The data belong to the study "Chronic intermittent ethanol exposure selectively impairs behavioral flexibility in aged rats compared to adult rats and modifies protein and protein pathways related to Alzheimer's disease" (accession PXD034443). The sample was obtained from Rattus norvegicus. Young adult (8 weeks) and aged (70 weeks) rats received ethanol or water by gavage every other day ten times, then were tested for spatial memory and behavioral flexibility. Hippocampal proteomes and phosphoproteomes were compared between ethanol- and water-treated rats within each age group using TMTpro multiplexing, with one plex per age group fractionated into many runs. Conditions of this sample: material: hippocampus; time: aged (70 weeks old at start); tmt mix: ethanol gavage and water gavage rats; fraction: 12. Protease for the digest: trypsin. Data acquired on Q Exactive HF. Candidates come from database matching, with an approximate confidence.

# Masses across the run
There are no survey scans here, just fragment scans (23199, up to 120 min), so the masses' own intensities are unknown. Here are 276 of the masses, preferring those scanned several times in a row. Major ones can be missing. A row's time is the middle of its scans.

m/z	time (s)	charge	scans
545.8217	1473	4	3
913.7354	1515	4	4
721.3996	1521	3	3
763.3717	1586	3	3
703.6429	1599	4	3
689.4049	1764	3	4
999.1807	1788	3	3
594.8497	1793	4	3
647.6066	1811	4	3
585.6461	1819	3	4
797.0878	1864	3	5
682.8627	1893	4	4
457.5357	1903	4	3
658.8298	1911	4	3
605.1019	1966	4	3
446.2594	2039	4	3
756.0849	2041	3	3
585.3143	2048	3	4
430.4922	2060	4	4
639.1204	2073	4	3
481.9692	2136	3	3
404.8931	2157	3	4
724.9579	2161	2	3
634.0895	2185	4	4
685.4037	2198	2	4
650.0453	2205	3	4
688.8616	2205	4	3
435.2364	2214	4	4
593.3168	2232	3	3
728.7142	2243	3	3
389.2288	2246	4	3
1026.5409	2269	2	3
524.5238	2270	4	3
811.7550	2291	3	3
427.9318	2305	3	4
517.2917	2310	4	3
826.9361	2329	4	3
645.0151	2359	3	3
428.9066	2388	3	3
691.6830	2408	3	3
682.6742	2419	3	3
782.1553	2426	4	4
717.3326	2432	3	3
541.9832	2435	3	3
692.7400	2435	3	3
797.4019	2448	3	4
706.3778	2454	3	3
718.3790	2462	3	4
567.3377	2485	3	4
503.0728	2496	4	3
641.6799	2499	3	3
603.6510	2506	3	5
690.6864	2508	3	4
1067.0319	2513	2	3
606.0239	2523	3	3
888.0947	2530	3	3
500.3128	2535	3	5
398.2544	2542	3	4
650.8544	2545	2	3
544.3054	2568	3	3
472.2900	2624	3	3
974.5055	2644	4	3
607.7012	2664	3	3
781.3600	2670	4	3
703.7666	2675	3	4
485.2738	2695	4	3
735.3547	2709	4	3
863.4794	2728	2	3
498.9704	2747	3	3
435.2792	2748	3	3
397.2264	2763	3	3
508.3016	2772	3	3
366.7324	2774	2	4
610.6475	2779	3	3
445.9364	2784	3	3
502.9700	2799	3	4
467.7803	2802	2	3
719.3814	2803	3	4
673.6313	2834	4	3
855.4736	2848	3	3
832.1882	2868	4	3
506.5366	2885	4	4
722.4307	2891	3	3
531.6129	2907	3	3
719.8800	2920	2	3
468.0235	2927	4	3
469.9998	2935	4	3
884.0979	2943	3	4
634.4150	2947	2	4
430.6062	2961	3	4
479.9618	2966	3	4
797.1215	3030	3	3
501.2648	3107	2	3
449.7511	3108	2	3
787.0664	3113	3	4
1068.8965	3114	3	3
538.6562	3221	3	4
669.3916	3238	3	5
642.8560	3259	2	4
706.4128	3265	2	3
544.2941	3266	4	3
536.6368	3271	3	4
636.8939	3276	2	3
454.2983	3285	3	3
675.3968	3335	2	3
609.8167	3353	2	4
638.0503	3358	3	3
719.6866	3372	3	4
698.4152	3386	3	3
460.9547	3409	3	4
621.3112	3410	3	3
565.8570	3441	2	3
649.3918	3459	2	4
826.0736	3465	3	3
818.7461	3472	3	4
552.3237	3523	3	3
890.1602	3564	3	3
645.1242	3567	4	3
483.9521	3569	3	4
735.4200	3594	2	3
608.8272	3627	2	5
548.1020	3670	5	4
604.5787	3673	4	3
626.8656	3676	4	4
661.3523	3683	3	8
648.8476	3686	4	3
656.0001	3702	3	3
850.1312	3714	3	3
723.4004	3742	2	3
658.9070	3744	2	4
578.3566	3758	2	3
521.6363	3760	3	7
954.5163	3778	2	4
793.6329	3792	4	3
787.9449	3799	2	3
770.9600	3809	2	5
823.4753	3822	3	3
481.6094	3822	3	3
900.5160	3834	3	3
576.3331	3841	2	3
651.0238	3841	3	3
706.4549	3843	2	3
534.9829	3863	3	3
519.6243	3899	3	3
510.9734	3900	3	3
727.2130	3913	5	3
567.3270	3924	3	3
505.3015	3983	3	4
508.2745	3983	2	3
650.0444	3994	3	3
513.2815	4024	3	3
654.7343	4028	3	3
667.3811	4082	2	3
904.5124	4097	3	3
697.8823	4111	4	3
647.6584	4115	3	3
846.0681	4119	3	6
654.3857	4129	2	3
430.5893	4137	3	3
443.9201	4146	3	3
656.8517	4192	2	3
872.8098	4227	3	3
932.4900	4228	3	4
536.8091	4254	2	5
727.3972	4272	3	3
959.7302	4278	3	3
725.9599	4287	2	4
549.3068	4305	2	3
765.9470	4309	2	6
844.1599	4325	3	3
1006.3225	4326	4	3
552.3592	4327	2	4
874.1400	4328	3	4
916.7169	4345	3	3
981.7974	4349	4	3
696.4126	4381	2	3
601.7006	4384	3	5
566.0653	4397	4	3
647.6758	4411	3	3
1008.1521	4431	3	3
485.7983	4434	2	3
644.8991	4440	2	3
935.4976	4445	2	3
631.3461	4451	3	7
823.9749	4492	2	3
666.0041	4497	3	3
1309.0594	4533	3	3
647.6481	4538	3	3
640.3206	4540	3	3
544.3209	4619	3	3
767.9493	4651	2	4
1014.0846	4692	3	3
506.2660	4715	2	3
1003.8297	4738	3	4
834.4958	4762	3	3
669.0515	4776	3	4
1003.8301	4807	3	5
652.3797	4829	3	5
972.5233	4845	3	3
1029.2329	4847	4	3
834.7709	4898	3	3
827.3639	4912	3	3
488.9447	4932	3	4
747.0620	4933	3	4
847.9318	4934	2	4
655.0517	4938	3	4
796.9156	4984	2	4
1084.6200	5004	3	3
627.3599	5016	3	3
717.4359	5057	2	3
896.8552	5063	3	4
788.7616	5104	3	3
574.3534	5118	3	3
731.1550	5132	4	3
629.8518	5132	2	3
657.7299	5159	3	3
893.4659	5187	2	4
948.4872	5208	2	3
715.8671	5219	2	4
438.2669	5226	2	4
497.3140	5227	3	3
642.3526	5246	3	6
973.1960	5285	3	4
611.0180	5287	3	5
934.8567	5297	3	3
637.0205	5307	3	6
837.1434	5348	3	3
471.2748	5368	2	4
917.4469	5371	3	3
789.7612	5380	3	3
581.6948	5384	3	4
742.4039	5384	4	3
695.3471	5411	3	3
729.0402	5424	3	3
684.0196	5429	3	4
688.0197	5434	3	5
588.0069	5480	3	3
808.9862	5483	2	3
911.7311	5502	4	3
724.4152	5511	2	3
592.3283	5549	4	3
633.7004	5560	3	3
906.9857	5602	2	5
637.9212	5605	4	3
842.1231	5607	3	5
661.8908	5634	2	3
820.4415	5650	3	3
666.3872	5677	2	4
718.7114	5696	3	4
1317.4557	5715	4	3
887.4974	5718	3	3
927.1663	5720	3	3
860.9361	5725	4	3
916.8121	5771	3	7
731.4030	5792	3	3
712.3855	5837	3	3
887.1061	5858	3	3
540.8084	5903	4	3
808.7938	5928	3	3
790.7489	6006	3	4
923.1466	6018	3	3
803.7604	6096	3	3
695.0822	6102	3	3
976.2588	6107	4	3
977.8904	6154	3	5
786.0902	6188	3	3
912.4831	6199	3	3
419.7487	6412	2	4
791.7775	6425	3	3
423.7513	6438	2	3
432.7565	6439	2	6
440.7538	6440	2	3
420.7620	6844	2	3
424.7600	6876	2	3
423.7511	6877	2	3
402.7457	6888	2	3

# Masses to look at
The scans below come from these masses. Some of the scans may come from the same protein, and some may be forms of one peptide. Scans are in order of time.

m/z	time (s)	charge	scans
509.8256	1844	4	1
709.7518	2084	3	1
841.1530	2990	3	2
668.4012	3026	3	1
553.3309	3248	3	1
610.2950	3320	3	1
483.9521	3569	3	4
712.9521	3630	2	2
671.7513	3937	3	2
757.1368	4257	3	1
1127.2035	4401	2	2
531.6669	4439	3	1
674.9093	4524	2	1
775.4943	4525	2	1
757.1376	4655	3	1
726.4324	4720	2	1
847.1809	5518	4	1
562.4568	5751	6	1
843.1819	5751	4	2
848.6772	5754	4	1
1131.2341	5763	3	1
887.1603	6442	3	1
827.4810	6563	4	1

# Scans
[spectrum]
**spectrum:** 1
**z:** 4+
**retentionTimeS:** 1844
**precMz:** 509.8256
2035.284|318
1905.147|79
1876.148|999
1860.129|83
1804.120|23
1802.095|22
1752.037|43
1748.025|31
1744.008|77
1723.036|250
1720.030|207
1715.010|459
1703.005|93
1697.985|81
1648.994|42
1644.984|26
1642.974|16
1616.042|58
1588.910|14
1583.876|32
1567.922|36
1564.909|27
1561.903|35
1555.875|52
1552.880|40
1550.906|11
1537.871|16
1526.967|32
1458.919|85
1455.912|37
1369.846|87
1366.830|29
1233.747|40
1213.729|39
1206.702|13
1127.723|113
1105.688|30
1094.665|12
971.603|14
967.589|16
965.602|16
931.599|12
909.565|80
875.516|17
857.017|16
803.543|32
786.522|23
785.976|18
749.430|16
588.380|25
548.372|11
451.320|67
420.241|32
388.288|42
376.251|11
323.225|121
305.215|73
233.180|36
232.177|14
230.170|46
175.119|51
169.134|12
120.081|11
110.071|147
Match: [TMTpro]-DGK[TMTpro]PVQPVK[TMTpro]R (prob. 90%)
From: Zinc finger matrin-type protein 2 (Zmat2, A6J341)
Fragment matches: 175.119 (y1), 803.543 (y4), 931.599 (y5), 1127.723 (y7), 420.241 (b1), 909.565 (b3), 1105.688 (b5), 1233.747 (b6), 786.522 (y4-NH3), 305.215 (intact tag)

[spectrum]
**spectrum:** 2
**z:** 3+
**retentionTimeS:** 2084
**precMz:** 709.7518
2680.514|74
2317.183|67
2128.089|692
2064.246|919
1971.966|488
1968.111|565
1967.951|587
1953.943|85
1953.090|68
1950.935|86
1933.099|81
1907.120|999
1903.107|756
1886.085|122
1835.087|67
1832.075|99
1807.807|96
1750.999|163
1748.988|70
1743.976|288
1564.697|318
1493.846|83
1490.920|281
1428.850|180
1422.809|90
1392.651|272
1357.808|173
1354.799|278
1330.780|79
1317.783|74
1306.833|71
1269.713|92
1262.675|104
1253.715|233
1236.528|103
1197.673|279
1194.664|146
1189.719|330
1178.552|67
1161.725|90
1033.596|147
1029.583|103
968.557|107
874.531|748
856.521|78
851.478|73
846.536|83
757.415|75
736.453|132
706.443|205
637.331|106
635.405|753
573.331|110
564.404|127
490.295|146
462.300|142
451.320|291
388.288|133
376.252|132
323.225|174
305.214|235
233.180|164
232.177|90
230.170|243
Match: [TMTpro]-ANM[Oxidation]PSK[TMTpro]PAAPSK[TMTpro] (prob. 99%)
From: Cytoskeleton-associated protein 5 (Ckap5, A0A8I6ALB1)
Fragment matches: 451.320 (y1), 635.405 (y3), 706.443 (y4), 874.531 (y6), 1306.833 (y7), 1490.920 (y9), 376.252 (b1), 490.295 (b2), 637.331 (b3), 1253.715 (b6), 856.521 (y6-H2O), 573.331 (b3-CH4SO), 757.415 (b5-CH4SO), 1189.719 (b6-CH4SO), 1357.808 (b8-CH4SO), 1428.850 (b9-CH4SO), 462.300 (a2), 305.214 (intact tag)

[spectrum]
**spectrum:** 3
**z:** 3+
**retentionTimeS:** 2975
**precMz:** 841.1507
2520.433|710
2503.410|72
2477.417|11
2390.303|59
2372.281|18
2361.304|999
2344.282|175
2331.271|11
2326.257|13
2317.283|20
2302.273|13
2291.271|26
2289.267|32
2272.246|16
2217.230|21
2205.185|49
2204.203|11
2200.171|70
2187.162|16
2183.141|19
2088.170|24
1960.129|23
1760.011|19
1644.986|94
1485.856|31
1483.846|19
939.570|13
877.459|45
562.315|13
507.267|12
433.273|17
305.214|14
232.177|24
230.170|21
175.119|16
Match: [TMTpro]-QETVDC[Carbamidomethyl]LK[TMTpro]K[TMTpro]FNAR (prob. 90%)
From: Calcium/calmodulin-dependent protein kinase type II subunit alpha (Camk2a, P11275) (or a close relative)
Fragment matches: 175.119 (y1), 507.267 (y4), 939.570 (y5), 1644.986 (y8), 1760.011 (y9), 1960.129 (y11), 433.273 (b1), 562.315 (b2), 877.459 (b5), 305.214 (intact tag)

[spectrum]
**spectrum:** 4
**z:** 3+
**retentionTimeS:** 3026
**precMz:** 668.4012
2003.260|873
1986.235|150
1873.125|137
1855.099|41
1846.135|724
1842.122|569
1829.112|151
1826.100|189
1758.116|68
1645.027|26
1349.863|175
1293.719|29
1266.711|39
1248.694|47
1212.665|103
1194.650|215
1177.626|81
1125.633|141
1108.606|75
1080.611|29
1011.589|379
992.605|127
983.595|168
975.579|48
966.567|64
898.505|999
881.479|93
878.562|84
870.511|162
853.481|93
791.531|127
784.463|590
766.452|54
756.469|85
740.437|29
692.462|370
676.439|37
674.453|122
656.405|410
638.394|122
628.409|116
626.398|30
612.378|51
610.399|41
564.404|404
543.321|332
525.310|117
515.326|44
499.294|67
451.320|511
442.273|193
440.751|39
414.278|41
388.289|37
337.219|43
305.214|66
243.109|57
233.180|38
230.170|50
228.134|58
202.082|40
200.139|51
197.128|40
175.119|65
Match: [TMTpro]-HTLQNINSVQLK[TMTpro] (prob. 99%)
From: Cytoskeleton-associated protein 5 (Ckap5, A0A8I6ALB1)
Fragment matches: 451.320 (y1), 564.404 (y2), 692.462 (y3), 791.531 (y4), 878.562 (y5), 992.605 (y6), 442.273 (b1), 543.321 (b2), 656.405 (b3), 784.463 (b4), 898.505 (b5), 1011.589 (b6), 1125.633 (b7), 1212.665 (b8), 674.453 (y3-H2O), 975.579 (y6-NH3), 525.310 (b2-H2O), 638.394 (b3-H2O), 766.452 (b4-H2O), 881.479 (b5-NH3), 440.751 (b5-H2O²⁺), 1108.606 (b7-NH3), 1194.650 (b8-H2O), 1293.719 (b9-H2O), 414.278 (a1), 515.326 (a2), 628.409 (a3), 756.469 (a4), 870.511 (a5), 983.595 (a6), 200.139 (int(NI-CO)), 202.082 (int(NS)), 228.134 (int(NI)), 243.109 (int(QN)), 305.214 (intact tag)

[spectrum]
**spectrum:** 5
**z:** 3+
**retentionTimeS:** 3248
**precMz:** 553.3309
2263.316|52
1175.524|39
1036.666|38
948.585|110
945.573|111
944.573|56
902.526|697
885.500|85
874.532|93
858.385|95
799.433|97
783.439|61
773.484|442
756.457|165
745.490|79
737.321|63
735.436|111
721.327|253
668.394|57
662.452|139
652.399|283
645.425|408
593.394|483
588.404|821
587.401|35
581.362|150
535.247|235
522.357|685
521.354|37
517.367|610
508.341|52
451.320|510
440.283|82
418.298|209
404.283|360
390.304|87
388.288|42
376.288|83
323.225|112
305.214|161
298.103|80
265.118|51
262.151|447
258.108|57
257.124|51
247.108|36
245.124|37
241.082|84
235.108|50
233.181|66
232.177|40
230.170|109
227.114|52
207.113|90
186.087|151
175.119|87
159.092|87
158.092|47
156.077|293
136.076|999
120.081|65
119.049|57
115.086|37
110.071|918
Match: [TMTpro]-VLAGQEYAAK[TMTpro] (prob. 99%)
From: Calcium/calmodulin-dependent protein kinase type II subunit alpha (Camk2a, P11275)
Fragment matches: 451.320 (y1), 522.357 (y2), 593.394 (y3), 756.457 (y4), 885.500 (y5), 404.283 (b1), 517.367 (b2), 588.404 (b3), 645.425 (b4), 773.484 (b5), 902.526 (b6), 376.288 (a1), 745.490 (a5), 874.532 (a6), 158.092 (int(GQ-CO)), 186.087 (int(GQ)), 207.113 (int(YA-CO)), 235.108 (int(YA)), 257.124 (int(AGQ)), 258.108 (int(QE)), 136.076 (imm Y), 305.214 (intact tag)

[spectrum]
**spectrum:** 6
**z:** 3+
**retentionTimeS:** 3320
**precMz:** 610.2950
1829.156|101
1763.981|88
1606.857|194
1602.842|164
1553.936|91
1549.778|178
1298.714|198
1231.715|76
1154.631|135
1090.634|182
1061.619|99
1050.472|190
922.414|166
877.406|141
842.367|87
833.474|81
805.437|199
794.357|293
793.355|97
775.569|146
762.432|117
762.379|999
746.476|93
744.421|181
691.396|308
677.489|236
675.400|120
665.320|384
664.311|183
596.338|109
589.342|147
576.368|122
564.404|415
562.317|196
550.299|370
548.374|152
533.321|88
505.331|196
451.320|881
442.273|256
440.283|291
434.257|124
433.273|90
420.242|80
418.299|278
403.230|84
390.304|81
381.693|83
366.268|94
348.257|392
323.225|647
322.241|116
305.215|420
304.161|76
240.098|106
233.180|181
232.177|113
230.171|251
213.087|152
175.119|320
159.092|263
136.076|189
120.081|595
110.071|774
Match: [TMTpro]-LSADNM[Oxidation]DPDFVER (prob. 99%)
From: Sorting nexin-4 (Snx4, A0A8I6AAD8)
Fragment matches: 175.119 (y1), 304.161 (y2), 403.230 (y3), 550.299 (y4), 665.320 (y5), 762.379 (y6), 381.693 (y6²⁺), 877.406 (y7), 418.299 (b1), 505.331 (b2), 576.368 (b3), 691.396 (b4), 805.437 (b5), 1050.472 (b7-NH3), 390.304 (a1), 548.374 (a3), 120.081 (imm F), 305.215 (intact tag)

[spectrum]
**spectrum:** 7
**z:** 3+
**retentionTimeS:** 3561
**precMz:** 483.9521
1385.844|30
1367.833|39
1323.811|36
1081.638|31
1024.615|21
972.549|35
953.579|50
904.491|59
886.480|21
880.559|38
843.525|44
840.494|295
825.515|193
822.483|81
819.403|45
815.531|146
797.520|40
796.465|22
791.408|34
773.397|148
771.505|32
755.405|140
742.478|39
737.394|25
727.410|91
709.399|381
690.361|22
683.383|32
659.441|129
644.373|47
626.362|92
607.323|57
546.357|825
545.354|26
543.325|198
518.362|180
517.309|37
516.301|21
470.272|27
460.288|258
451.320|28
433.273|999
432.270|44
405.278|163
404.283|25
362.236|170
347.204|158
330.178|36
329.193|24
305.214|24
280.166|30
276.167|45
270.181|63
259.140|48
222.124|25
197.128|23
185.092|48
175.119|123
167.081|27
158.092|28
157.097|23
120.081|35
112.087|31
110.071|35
Match: [TMTpro]-GAILTT[Dehydrated]M[Oxidation]LATR (prob. 60%); else [TMTpro]-GAILT[Dehydrated]TM[Oxidation]LATR (prob. 30%)
Too few site-determining ions to place the modification firmly.
From: Calcium/calmodulin-dependent protein kinase type II subunit alpha (Camk2a, P11275) (or a close relative)
Fragment matches, assuming the first: 175.119 (y1), 276.167 (y2), 347.204 (y3), 460.288 (y4), 607.323 (y5), 690.361 (y6), 791.408 (y7), 904.491 (y8), 362.236 (b1), 433.273 (b2), 546.357 (b3), 659.441 (b4), 843.525 (b6), 158.092 (y1-NH3), 259.140 (y2-NH3), 329.193 (y3-H2O), 330.178 (y3-NH3), 543.325 (y5-CH4SO), 626.362 (y6-CH4SO), 727.410 (y7-CH4SO), 773.397 (y7-H2O), 840.494 (y8-CH4SO), 886.480 (y8-H2O), 953.579 (y9-CH4SO), 1024.615 (y10-CH4SO), 742.478 (b5-H2O), 825.515 (b6-H2O), 972.549 (b7-H2O), 405.278 (a2), 518.362 (a3), 815.531 (a6), 157.097 (int(TT[Dehydrated]-CO)), 167.081 (int(TT[Dehydrated]-H2O)), 185.092 (int(TT[Dehydrated])), 112.087 (imm R-NH3), 305.214 (intact tag)

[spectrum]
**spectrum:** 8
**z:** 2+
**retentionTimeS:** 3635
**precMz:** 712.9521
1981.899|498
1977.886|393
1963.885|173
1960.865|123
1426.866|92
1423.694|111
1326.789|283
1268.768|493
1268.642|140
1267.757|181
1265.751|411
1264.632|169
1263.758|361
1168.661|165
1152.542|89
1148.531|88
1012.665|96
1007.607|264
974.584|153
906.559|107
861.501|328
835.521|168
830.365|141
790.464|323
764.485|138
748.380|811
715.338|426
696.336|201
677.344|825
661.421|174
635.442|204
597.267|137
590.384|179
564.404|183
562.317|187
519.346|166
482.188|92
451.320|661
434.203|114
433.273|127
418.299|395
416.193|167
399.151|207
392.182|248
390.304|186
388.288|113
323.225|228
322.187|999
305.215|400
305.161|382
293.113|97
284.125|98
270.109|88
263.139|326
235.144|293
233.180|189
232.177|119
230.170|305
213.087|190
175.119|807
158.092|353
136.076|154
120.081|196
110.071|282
Match: [TMTpro]-ITAAEALK[TMTpro] (prob. 90%); else [TMTpro]-LTAAEALK[TMTpro] (prob. 5%)
I/L variants: identical fragment masses.
From: Calcium/calmodulin-dependent protein kinase type II subunit alpha (Camk2a, P11275)
Fragment matches, assuming the first: 451.320 (y1), 564.404 (y2), 635.442 (y3), 764.485 (y4), 835.521 (y5), 906.559 (y6), 1007.607 (y7), 418.299 (b1), 519.346 (b2), 590.384 (b3), 661.421 (b4), 790.464 (b5), 861.501 (b6), 974.584 (b7), 390.304 (a1), 305.215 (intact tag)

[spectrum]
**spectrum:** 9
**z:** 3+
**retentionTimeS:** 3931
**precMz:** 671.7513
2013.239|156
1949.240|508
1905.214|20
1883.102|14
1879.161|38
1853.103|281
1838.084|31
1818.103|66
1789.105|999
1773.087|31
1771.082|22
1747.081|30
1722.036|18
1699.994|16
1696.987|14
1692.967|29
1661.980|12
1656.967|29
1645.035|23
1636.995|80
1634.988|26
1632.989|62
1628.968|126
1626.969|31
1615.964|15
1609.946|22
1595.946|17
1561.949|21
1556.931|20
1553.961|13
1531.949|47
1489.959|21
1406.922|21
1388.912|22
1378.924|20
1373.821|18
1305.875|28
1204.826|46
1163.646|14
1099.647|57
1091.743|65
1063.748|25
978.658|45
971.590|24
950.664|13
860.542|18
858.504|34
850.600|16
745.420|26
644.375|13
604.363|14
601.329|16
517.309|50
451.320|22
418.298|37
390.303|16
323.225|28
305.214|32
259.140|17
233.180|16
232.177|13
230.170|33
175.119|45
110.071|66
Match: [TMTpro]-LK[TMTpro]GAILTTM[Oxidation]LATR (prob. 90%)
From: Calcium/calmodulin-dependent protein kinase type II subunit alpha (Camk2a, P11275) (or a close relative)
Fragment matches: 175.119 (y1), 1163.646 (y11), 1595.946 (y12), 418.298 (b1), 850.600 (b2), 978.658 (b4), 1091.743 (b5), 1204.826 (b6), 1305.875 (b7), 1406.922 (b8), 1553.961 (b9), 259.140 (y2-NH3), 644.375 (y6-CH4SO), 745.420 (y7-CH4SO), 858.504 (y8-CH4SO), 971.590 (y9-CH4SO), 1099.647 (y11-CH4SO), 1531.949 (y12-CH4SO), 1388.912 (b8-H2O), 1489.959 (b9-CH4SO), 860.542 (b11-H2O²⁺), 390.303 (a1), 950.664 (a4), 1063.748 (a5), 1378.924 (a8), 2013.239 (precursor), 305.214 (intact tag)

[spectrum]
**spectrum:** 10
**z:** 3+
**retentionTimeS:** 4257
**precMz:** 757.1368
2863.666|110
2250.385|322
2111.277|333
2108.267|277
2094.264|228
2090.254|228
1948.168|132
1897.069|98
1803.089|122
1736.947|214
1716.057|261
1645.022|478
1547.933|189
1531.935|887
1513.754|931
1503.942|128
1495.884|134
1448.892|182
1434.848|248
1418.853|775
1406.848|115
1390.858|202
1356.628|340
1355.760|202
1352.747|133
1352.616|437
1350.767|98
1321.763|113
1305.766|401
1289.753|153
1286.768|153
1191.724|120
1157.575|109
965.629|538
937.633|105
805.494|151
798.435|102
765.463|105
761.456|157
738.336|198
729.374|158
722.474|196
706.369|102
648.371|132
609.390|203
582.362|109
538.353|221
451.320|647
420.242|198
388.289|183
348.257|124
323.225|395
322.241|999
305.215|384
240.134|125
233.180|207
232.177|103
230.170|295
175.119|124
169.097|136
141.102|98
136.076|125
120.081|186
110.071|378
Match: [TMTpro]-DLK[TMTpro]P[Oxidation]ENLLLASK[TMTpro] (prob. 60%)
From: Calcium/calmodulin-dependent protein kinase type II subunit alpha (Camk2a, P11275) (or a close relative), if the peptide is right
Fragment matches: 451.320 (y1), 538.353 (y2), 609.390 (y3), 722.474 (y4), 1191.724 (y8), 420.242 (b1), 965.629 (b3), 1321.763 (b6), 1434.848 (b7), 1547.933 (b8), 1286.768 (y9-H2O), 765.463 (b8-H2O²⁺), 937.633 (a3), 1406.848 (a7), 305.215 (intact tag)

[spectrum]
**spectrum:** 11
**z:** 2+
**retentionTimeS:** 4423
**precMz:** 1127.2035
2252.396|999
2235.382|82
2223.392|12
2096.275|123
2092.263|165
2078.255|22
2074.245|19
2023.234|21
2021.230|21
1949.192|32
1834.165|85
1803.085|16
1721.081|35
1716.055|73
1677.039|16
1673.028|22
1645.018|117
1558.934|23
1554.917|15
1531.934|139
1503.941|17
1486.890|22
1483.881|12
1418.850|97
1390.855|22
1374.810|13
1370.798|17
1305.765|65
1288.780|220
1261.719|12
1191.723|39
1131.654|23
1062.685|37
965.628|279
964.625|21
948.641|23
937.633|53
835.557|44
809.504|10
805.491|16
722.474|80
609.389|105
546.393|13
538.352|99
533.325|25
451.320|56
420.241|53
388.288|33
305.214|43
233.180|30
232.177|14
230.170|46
Match: [TMTpro]-DLK[TMTpro]PENLLLASK[TMTpro] (prob. 99%)
From: Calcium/calmodulin-dependent protein kinase type II subunit alpha (Camk2a, P11275) (or a close relative)
Fragment matches: 451.320 (y1), 538.352 (y2), 609.389 (y3), 722.474 (y4), 835.557 (y5), 948.641 (y6), 1288.780 (y9), 1721.081 (y10), 1834.165 (y11), 420.241 (b1), 533.325 (b2), 965.628 (b3), 1062.685 (b4), 1191.723 (b5), 1305.765 (b6), 1418.850 (b7), 1531.934 (b8), 1645.018 (b9), 1716.055 (b10), 1803.085 (b11), 937.633 (a3), 1390.855 (a7), 1503.941 (a8), 546.393 (int(LK[TMTpro])), 305.214 (intact tag)

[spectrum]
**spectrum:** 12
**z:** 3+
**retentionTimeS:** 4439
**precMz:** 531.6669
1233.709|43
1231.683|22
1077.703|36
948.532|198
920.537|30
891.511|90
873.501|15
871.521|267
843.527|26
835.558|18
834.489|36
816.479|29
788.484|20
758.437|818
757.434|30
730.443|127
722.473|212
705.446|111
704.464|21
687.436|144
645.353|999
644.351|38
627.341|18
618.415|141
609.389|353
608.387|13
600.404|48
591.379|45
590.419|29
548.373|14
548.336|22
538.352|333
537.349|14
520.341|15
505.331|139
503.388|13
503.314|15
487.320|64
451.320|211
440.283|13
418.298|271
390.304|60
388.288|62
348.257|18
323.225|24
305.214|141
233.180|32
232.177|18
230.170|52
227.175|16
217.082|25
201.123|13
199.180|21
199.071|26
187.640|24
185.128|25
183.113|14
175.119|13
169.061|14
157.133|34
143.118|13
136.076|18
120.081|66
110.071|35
Compared with scan 11, the neutral mass is about 660.41 Da lighter. Shared peaks include that scan's y1, y2, y3, y4 and y5. Moved by the same mass: that scan's b6 to 645.353 (b3 here), b7 to 758.437 (b4 here), b8 to 871.521 (b5 here).
Match: [TMTpro]-PENLLLASK[TMTpro] (prob. 99%)
From: Calcium/calmodulin-dependent protein kinase type II subunit alpha (Camk2a, P11275) (or a close relative)
Fragment matches: 451.320 (y1), 538.352 (y2), 609.389 (y3), 722.473 (y4), 835.558 (y5), 645.353 (b3), 758.437 (b4), 871.521 (b5), 520.341 (y2-H2O), 591.379 (y3-H2O), 704.464 (y4-H2O), 705.446 (y4-NH3), 627.341 (b3-H2O), 503.314 (a2), 730.443 (a4), 843.527 (a5), 157.133 (int(LA-CO)), 185.128 (int(LA)), 199.180 (int(LL-CO)), 227.175 (int(LL)), 305.214 (intact tag)

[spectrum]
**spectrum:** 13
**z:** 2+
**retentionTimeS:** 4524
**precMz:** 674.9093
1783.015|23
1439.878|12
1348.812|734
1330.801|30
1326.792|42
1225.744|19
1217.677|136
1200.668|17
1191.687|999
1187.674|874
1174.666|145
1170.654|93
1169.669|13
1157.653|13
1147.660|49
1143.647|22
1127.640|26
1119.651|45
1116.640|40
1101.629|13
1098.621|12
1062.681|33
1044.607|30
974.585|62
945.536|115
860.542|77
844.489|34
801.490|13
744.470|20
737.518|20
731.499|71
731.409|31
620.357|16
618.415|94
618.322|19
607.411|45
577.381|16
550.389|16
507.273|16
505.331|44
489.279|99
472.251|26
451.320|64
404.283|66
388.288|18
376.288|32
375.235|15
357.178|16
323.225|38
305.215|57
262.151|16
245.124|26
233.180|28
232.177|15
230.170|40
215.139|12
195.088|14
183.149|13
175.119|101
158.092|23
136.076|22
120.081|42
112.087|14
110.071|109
Match: [TMTpro]-VTLLENLSR (prob. 99%)
From: Cullin-9 (Cul9, A0A0G2K652)
Fragment matches: 175.119 (y1), 262.151 (y2), 375.235 (y3), 489.279 (y4), 618.322 (y5), 731.409 (y6), 844.489 (y7), 945.536 (y8), 404.283 (b1), 505.331 (b2), 618.415 (b3), 731.499 (b4), 860.542 (b5), 974.585 (b6), 158.092 (y1-NH3), 245.124 (y2-NH3), 472.251 (y4-NH3), 376.288 (a1), 1348.812 (precursor), 112.087 (imm R-NH3), 305.215 (intact tag)

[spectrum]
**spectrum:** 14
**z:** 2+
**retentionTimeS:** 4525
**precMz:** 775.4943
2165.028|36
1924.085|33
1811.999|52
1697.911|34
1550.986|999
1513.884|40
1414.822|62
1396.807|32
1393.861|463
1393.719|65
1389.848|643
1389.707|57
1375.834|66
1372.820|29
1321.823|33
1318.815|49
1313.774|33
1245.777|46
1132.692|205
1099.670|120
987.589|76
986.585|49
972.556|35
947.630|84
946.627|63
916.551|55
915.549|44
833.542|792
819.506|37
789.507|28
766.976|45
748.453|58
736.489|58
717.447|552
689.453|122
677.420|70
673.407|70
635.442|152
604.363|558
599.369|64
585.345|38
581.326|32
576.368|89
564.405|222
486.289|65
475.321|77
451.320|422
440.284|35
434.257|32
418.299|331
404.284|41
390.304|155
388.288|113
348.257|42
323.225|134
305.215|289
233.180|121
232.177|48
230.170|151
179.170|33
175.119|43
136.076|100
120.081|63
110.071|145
Match: [TMTpro]-IGELPTALK[TMTpro] (prob. 99%)
From: Cytoskeleton-associated protein 5 (Ckap5, A0A8I6ALB1)
Fragment matches: 451.320 (y1), 564.405 (y2), 635.442 (y3), 736.489 (y4), 833.542 (y5), 946.627 (y6), 1132.692 (y8), 418.299 (b1), 475.321 (b2), 604.363 (b3), 717.447 (b4), 915.549 (b6), 986.585 (b7), 1099.670 (b8), 390.304 (a1), 576.368 (a3), 689.453 (a4), 766.976 (precursor-NH3²⁺), 305.215 (intact tag)

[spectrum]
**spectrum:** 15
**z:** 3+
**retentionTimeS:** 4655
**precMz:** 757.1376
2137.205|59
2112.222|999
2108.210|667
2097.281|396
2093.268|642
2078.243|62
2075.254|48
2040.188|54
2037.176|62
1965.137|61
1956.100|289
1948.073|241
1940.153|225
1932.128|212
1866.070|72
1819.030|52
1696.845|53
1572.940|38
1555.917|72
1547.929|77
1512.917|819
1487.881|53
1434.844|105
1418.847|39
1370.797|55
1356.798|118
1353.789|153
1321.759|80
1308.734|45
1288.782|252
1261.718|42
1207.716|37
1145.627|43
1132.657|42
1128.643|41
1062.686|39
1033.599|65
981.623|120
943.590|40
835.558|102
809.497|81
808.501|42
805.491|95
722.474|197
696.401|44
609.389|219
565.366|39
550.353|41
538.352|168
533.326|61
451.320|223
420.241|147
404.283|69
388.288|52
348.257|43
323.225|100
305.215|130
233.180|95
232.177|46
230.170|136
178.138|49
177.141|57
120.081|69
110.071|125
Match: [TMTpro]-DLK[TMTpro]P[Oxidation]ENLLLASK[TMTpro] (prob. 30%)
From: Calcium/calmodulin-dependent protein kinase type II subunit alpha (Camk2a, P11275) (or a close relative), if the peptide is right
Fragment matches: 451.320 (y1), 538.352 (y2), 609.389 (y3), 722.474 (y4), 835.558 (y5), 1062.686 (y7), 420.241 (b1), 533.326 (b2), 1207.716 (b5), 1321.759 (b6), 1434.844 (b7), 1547.929 (b8), 305.215 (intact tag)

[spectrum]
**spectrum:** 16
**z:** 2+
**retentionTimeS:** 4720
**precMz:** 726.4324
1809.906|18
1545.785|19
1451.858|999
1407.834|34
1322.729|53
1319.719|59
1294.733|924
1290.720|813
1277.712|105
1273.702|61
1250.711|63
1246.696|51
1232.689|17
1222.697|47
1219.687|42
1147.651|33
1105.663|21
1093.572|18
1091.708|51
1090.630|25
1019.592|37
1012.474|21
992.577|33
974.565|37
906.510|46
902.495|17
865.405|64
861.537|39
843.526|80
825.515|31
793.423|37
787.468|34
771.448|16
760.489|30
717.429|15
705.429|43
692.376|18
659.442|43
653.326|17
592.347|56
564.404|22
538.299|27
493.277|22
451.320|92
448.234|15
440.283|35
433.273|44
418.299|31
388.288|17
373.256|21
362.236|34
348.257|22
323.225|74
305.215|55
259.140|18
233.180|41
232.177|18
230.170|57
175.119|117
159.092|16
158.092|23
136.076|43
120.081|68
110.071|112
Match: [TMTpro]-GAILTTMLATR (prob. 90%)
From: Calcium/calmodulin-dependent protein kinase type II subunit alpha (Camk2a, P11275) (or a close relative)
Fragment matches: 175.119 (y1), 692.376 (y6), 793.423 (y7), 906.510 (y8), 1019.592 (y9), 1090.630 (y10), 362.236 (b1), 433.273 (b2), 659.442 (b4), 760.489 (b5), 861.537 (b6), 992.577 (b7), 1105.663 (b8), 158.092 (y1-NH3), 259.140 (y2-NH3), 843.526 (b6-H2O), 974.565 (b7-H2O), 717.429 (precursor-H2O²⁺), 1451.858 (precursor), 305.215 (intact tag)

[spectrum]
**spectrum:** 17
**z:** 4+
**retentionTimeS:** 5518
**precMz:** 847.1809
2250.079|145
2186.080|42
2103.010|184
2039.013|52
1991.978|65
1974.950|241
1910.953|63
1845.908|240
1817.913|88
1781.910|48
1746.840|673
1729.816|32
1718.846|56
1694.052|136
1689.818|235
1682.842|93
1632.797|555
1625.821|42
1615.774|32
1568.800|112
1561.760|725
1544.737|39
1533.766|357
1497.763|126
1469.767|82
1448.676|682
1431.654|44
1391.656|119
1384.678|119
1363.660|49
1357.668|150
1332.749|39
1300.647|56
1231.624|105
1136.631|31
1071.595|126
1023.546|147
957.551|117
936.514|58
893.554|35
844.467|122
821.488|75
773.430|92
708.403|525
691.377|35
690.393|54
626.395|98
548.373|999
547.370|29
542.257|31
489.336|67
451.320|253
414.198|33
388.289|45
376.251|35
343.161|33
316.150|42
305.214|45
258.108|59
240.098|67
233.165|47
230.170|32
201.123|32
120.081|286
Match: [TMTpro]-AIHM[Oxidation]ALNC[Carbamidomethyl]C[Carbamidomethyl]GIAGGVEQFISDIC[Carbamidomethyl]PK[TMTpro] (prob. 99%)
From: CD9 antigen (Cd9, P40241)
Fragment matches: 451.320 (y1), 548.373 (y2), 708.403 (y3), 821.488 (y4), 936.514 (y5), 1023.546 (y6), 1136.631 (y7), 376.251 (b1), 489.336 (b2), 626.395 (b3), 773.430 (b4), 844.467 (b5), 957.551 (b6), 1071.595 (b7), 1231.624 (b8), 1391.656 (b9), 1448.676 (b10), 1561.760 (b11), 1632.797 (b12), 1689.818 (b13), 1746.840 (b14), 1845.908 (b15), 1974.950 (b16), 2103.010 (b17), 2250.079 (b18), 690.393 (y3-H2O), 691.377 (y3-NH3), 893.554 (b6-CH4SO), 1384.678 (b10-CH4SO), 1431.654 (b10-NH3), 1497.763 (b11-CH4SO), 1544.737 (b11-NH3), 1568.800 (b12-CH4SO), 1615.774 (b12-NH3), 1625.821 (b13-CH4SO), 1682.842 (b14-CH4SO), 1729.816 (b14-NH3), 1781.910 (b15-CH4SO), 1910.953 (b16-CH4SO), 2039.013 (b17-CH4SO), 2186.080 (b18-CH4SO), 1363.660 (a9), 1533.766 (a11), 1718.846 (a14), 1817.913 (a15), 201.123 (int(IS)), 240.098 (int(EQ-H2O)), 258.108 (int(EQ)), 316.150 (int(ISD)), 343.161 (int(GGVE)), 414.198 (int(GVEQ)), 120.081 (imm F), 305.214 (intact tag)

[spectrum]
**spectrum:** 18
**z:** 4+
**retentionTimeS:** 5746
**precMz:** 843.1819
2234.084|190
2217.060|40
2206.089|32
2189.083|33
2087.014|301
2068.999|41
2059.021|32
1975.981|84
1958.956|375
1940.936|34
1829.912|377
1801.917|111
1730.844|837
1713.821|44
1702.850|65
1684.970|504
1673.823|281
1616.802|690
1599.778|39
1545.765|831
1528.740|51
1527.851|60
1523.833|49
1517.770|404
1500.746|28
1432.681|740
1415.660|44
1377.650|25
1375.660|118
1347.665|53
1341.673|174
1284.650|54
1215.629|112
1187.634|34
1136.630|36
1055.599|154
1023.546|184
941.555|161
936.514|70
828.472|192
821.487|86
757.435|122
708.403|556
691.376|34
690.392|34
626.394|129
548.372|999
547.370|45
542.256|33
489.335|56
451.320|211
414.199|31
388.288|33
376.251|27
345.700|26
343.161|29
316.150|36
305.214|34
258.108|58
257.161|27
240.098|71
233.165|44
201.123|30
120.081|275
Relative to scan 17, this peptide measures about 16.00 Da lighter. Shared peaks include that scan's b3, y1, y2, y3, y4, y5, y6 and y7. Shifted by that mass: that scan's b4 to 757.435, b5 to 828.472, b6 to 941.555, b7 to 1055.599, b8 to 1215.629.
Match: [TMTpro]-AIHMALNC[Carbamidomethyl]C[Carbamidomethyl]GIAGGVEQFISDIC[Carbamidomethyl]PK[TMTpro] (prob. 99%)
From: CD9 antigen (Cd9, P40241)
Fragment matches: 451.320 (y1), 548.372 (y2), 708.403 (y3), 821.487 (y4), 936.514 (y5), 1023.546 (y6), 1136.630 (y7), 376.251 (b1), 489.335 (b2), 626.394 (b3), 757.435 (b4), 828.472 (b5), 941.555 (b6), 1055.599 (b7), 1215.629 (b8), 1375.660 (b9), 1432.681 (b10), 1545.765 (b11), 1616.802 (b12), 1673.823 (b13), 1730.844 (b14), 1829.912 (b15), 1958.956 (b16), 2087.014 (b17), 2234.084 (b18), 690.392 (y3-H2O), 691.376 (y3-NH3), 1415.660 (b10-NH3), 1528.740 (b11-NH3), 1599.778 (b12-NH3), 1713.821 (b14-NH3), 1940.936 (b16-H2O), 2068.999 (b17-H2O), 2217.060 (b18-NH3), 1187.634 (a8), 1347.665 (a9), 1517.770 (a11), 1702.850 (a14), 1801.917 (a15), 2059.021 (a17), 2206.089 (a18), 201.123 (int(IS)), 240.098 (int(EQ-H2O)), 258.108 (int(EQ)), 316.150 (int(ISD)), 343.161 (int(GGVE)), 414.199 (int(GVEQ)), 120.081 (imm F), 305.214 (intact tag)

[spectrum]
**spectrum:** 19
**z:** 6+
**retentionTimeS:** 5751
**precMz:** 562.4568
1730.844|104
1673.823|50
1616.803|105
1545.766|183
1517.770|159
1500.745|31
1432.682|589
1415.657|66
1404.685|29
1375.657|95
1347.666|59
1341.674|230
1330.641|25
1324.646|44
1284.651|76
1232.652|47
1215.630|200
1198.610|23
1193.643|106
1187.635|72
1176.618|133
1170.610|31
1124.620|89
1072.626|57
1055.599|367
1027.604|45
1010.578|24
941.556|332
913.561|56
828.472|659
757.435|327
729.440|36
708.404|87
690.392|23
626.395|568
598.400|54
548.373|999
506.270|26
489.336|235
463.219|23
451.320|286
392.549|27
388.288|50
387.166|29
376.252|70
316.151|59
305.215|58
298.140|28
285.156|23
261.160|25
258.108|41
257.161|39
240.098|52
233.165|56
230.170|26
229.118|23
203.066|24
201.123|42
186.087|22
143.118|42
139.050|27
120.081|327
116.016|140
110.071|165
Same neutral mass as scan 18, in a different charge state and at about the same time. The peaks in common include scan 18's b10, b11, b12, b13, b14, y1, y2 and y3.
Match: [TMTpro]-AIHMALNC[Carbamidomethyl]C[Carbamidomethyl]GIAGGVEQFISDIC[Carbamidomethyl]PK[TMTpro] (prob. 99%)
From: CD9 antigen (Cd9, P40241)
Fragment matches: 451.320 (y1), 548.373 (y2), 708.404 (y3), 376.252 (b1), 489.336 (b2), 626.395 (b3), 757.435 (b4), 828.472 (b5), 941.556 (b6), 1055.599 (b7), 1215.630 (b8), 1375.657 (b9), 1432.682 (b10), 1545.766 (b11), 1616.803 (b12), 1673.823 (b13), 1730.844 (b14), 690.392 (y3-H2O), 1198.610 (b8-NH3), 1415.657 (b10-NH3), 598.400 (a3), 729.440 (a4), 913.561 (a6), 1027.604 (a7), 1187.635 (a8), 1347.666 (a9), 1404.685 (a10), 1517.770 (a11), 186.087 (int(AGG)), 201.123 (int(IS)), 203.066 (int(SD)), 229.118 (int(VE)), 233.165 (int(FI-CO)), 240.098 (int(EQ-H2O)), 258.108 (int(EQ)), 261.160 (int(FI)), 285.156 (int(AGGV)), 298.140 (int(ISD-H2O)), 316.151 (int(ISD)), 463.219 (int(FISD)), 110.071 (imm H), 120.081 (imm F), 305.215 (intact tag)

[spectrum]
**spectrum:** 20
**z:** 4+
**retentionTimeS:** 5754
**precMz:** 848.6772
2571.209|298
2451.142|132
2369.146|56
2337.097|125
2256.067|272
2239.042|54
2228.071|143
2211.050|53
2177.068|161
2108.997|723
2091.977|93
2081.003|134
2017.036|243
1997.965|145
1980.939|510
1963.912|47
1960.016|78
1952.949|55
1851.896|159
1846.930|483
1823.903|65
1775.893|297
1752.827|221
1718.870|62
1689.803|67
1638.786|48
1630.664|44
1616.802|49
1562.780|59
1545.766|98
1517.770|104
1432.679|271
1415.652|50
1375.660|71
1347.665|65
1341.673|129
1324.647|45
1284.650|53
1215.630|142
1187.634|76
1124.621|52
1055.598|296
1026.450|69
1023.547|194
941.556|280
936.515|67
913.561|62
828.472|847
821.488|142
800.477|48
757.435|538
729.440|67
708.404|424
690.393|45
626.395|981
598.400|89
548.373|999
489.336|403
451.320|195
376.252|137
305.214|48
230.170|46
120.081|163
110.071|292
Against scan 18, this peptide measures about 21.98 Da heavier. The peaks in common include scan 18's b11, b12, y1, y2, y3, y4, y5 and y6. Moved by the same mass: that scan's b16 to 1980.939, b17 to 2108.997, b18 to 2256.067.
Match: [TMTpro]-AIHMALNC[Carbamidomethyl]C[Carbamidomethyl]GIAGGVEQFISDIC[Carbamidomethyl]PK[TMTpro] with a sodium ion in place of a proton (+21.982 Da); the site is not settled (prob. 90%)
From: CD9 antigen (Cd9, P40241)
Fragment matches: 451.320 (y1), 548.373 (y2), 708.404 (y3), 821.488 (y4), 936.515 (y5), 1023.547 (y6), 1562.780 (y10), 1718.870 (y12), 1775.893 (y13), 1846.930 (y14), 1960.016 (y15), 2017.036 (y16), 2177.068 (y17), 2337.097 (y18), 2451.142 (y19), 376.252 (b1), 489.336 (b2), 626.395 (b3), 757.435 (b4), 828.472 (b5), 941.556 (b6), 1055.598 (b7), 1215.630 (b8), 1375.660 (b9), 1432.679 (b10), 1545.766 (b11), 1616.802 (b12), 1980.939 (b16), 2108.997 (b17), 2256.067 (b18), 2369.146 (b19), 2571.209 (b21), 690.393 (y3-H2O), 1415.652 (b10-NH3), 1963.912 (b16-NH3), 2091.977 (b17-NH3), 2239.042 (b18-NH3), 598.400 (a3), 729.440 (a4), 800.477 (a5), 913.561 (a6), 1187.634 (a8), 1347.665 (a9), 1517.770 (a11), 1952.949 (a16), 2081.003 (a17), 2228.071 (a18), 110.071 (imm H), 120.081 (imm F), 305.214 (intact tag)

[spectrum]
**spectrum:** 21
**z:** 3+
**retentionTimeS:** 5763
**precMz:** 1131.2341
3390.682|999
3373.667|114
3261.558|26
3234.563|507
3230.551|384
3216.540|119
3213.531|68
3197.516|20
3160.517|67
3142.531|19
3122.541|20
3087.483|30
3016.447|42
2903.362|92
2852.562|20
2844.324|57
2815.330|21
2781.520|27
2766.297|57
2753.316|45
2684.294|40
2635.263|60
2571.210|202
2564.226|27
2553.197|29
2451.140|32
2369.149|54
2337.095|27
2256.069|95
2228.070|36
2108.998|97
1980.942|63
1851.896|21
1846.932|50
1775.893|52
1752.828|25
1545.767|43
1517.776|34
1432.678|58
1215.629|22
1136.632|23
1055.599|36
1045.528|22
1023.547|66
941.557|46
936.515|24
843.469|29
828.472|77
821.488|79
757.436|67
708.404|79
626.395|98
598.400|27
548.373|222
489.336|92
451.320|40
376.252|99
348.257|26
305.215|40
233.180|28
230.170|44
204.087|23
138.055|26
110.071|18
The same neutral mass and time as scan 20, whose y3, y4, y5, y6, y13, y14, y18 and y19 recur. So it is probably the same peptide, though this scan can't settle it alone.
Match: unassigned

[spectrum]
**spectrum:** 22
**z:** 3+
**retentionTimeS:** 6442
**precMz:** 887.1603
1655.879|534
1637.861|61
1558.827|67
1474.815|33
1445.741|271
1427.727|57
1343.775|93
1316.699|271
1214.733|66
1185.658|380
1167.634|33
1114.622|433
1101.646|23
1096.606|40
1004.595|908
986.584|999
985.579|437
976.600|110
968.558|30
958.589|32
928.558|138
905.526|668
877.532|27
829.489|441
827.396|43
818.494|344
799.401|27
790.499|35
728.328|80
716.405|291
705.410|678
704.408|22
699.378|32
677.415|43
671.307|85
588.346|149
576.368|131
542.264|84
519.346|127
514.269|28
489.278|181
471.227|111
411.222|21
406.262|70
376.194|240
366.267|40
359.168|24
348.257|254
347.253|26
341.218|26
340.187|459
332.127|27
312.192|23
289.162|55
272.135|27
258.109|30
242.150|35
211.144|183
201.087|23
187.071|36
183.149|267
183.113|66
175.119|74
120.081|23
Match: [TMTpro]-TLGEISVPIEMAEGVLQVLSNR (prob. 99%)
From: Cullin-9 (Cul9, A0A0G2K652)
Fragment matches: 175.119 (y1), 289.162 (y2), 376.194 (y3), 489.278 (y4), 588.346 (y5), 716.405 (y6), 829.489 (y7), 928.558 (y8), 985.579 (y9), 1114.622 (y10), 1185.658 (y11), 1316.699 (y12), 1445.741 (y13), 1558.827 (y14), 1655.879 (y15), 406.262 (b1), 519.346 (b2), 576.368 (b3), 705.410 (b4), 818.494 (b5), 905.526 (b6), 1004.595 (b7), 1101.646 (b8), 1214.733 (b9), 1343.775 (b10), 1474.815 (b11), 272.135 (y2-NH3), 359.168 (y3-NH3), 699.378 (y6-NH3), 968.558 (y9-NH3), 1096.606 (y10-H2O), 1427.727 (y13-H2O), 1637.861 (y15-H2O), 986.584 (b7-H2O), 677.415 (a4), 790.499 (a5), 877.532 (a6), 976.600 (a7), 183.149 (int(PI-CO)), 187.071 (int(GE)), 201.087 (int(AE)), 211.144 (int(PI)), 242.150 (int(LQ)), 258.109 (int(AEG)), 332.127 (int(EMA)), 340.187 (int(PIE)), 341.218 (int(VLQ)), 471.227 (int(PIEM)), 542.264 (int(PIEMA)), 671.307 (int(PIEMAE))

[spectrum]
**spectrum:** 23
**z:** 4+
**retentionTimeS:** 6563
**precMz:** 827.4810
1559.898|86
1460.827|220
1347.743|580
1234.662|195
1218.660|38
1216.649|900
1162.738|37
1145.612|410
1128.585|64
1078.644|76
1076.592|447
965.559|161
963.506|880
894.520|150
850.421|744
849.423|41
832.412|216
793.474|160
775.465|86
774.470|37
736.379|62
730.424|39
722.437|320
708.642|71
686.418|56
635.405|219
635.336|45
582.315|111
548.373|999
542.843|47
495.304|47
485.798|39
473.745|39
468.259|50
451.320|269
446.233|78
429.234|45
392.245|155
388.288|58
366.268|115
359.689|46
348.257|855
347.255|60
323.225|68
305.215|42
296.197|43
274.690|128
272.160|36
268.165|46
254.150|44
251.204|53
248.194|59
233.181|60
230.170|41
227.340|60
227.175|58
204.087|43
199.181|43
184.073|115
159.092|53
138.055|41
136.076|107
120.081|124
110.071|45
Match: [TMTpro]-SDQTNILSALLVLLQDSLLATASSPK[TMTpro] (prob. 99%)
From: Cytoskeleton-associated protein 5 (Ckap5, A0A8I6ALB1)
Fragment matches: 451.320 (y1), 548.373 (y2), 274.690 (y2²⁺), 635.405 (y3), 722.437 (y4), 793.474 (y5), 894.520 (y6), 965.559 (y7), 1078.644 (y8), 392.245 (b1), 635.336 (b3), 736.379 (b4), 850.421 (b5), 963.506 (b6), 1076.592 (b7), 1234.662 (b9), 1347.743 (b10), 1460.827 (b11), 1559.898 (b12), 775.465 (y5-H2O), 832.412 (b5-H2O), 1145.612 (b8-H2O), 1216.649 (b9-H2O), 199.181 (int(IL-CO)), 227.175 (int(IL)), 254.150 (int(LSA-H2O)), 272.160 (int(LSA)), 429.234 (int(DSLL)), 305.215 (intact tag)

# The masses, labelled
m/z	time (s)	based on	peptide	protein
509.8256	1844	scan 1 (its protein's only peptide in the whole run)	[TMTpro]-DGK[TMTpro]PVQPVK[TMTpro]R	Zmat2 (rests on one peptide)
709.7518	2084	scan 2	[TMTpro]-ANM[Oxidation]PSK[TMTpro]PAAPSK[TMTpro]	Ckap5
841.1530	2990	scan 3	[TMTpro]-QETVDC[Carbamidomethyl]LK[TMTpro]K[TMTpro]FNAR	Camk2a (or a close relative)
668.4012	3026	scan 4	[TMTpro]-HTLQNINSVQLK[TMTpro]	Ckap5
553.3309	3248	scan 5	[TMTpro]-VLAGQEYAAK[TMTpro]	Camk2a
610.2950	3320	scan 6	[TMTpro]-LSADNM[Oxidation]DPDFVER	Snx4
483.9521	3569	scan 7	[TMTpro]-GAILTT[Dehydrated]M[Oxidation]LATR (site uncertain)	Camk2a (or a close relative)
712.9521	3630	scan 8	[TMTpro]-ITAAEALK[TMTpro]	Camk2a
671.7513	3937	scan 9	[TMTpro]-LK[TMTpro]GAILTTM[Oxidation]LATR	Camk2a (or a close relative)
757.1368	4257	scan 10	[TMTpro]-DLK[TMTpro]P[Oxidation]ENLLLASK[TMTpro] (uncertain)	Camk2a (or a close relative), if the peptide is right
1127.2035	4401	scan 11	[TMTpro]-DLK[TMTpro]PENLLLASK[TMTpro]	Camk2a (or a close relative)
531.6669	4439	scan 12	[TMTpro]-PENLLLASK[TMTpro]	Camk2a (or a close relative)
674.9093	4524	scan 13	[TMTpro]-VTLLENLSR	Cul9
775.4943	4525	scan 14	[TMTpro]-IGELPTALK[TMTpro]	Ckap5
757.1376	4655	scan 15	[TMTpro]-DLK[TMTpro]P[Oxidation]ENLLLASK[TMTpro] (only a guess)	Camk2a (or a close relative), if the peptide is right
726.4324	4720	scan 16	[TMTpro]-GAILTTMLATR	Camk2a (or a close relative)
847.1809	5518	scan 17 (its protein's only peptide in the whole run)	[TMTpro]-AIHM[Oxidation]ALNC[Carbamidomethyl]C[Carbamidomethyl]GIAGGVEQFISDIC[Carbamidomethyl]PK[TMTpro]	Cd9 (rests on one peptide)
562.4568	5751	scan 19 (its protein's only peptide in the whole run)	[TMTpro]-AIHMALNC[Carbamidomethyl]C[Carbamidomethyl]GIAGGVEQFISDIC[Carbamidomethyl]PK[TMTpro]	Cd9 (rests on one peptide)
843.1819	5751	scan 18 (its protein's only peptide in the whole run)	[TMTpro]-AIHMALNC[Carbamidomethyl]C[Carbamidomethyl]GIAGGVEQFISDIC[Carbamidomethyl]PK[TMTpro]	Cd9 (rests on one peptide)
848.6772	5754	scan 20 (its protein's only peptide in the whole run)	[TMTpro]-AIHMALNC[Carbamidomethyl]C[Carbamidomethyl]GIAGGVEQFISDIC[Carbamidomethyl]PK[TMTpro] and a sodium ion in place of a proton (+21.982 Da), position not fixed by the fragments	Cd9 (rests on one peptide)
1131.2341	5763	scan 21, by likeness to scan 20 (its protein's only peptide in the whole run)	[TMTpro]-AIHMALNC[Carbamidomethyl]C[Carbamidomethyl]GIAGGVEQFISDIC[Carbamidomethyl]PK[TMTpro] plus a sodium ion in place of a proton (+21.982 Da), site not determined	Cd9 (rests on one peptide)
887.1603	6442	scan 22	[TMTpro]-TLGEISVPIEMAEGVLQVLSNR	Cul9
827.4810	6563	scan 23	[TMTpro]-SDQTNILSALLVLLQDSLLATASSPK[TMTpro]	Ckap5

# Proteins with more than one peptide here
- Scans 2, 4, 14 and 23: 4 peptides of Cytoskeleton-associated protein 5 (Ckap5, A0A8I6ALB1). These scans cover residues 201-212, 898-906, 1078-1089 and 1687-1712 of its 2040 residues.
- Scans 3, 5, 7, 8, 9, 11, 12 and 16: 7 peptides of Calcium/calmodulin-dependent protein kinase type II subunit alpha (Camk2a, P11275). These scans cover residues 33-42, 135-146, 260-267, 284-296 and 299-311 of its 478 residues. 5 of the peptides could also come from a close relative. Scans 10 and 15 may belong here too.
- Scans 13 and 22: 2 peptides of Cullin-9 (Cul9, A0A0G2K652). These scans cover residues 533-554 and 1253-1261 of its 2541 residues.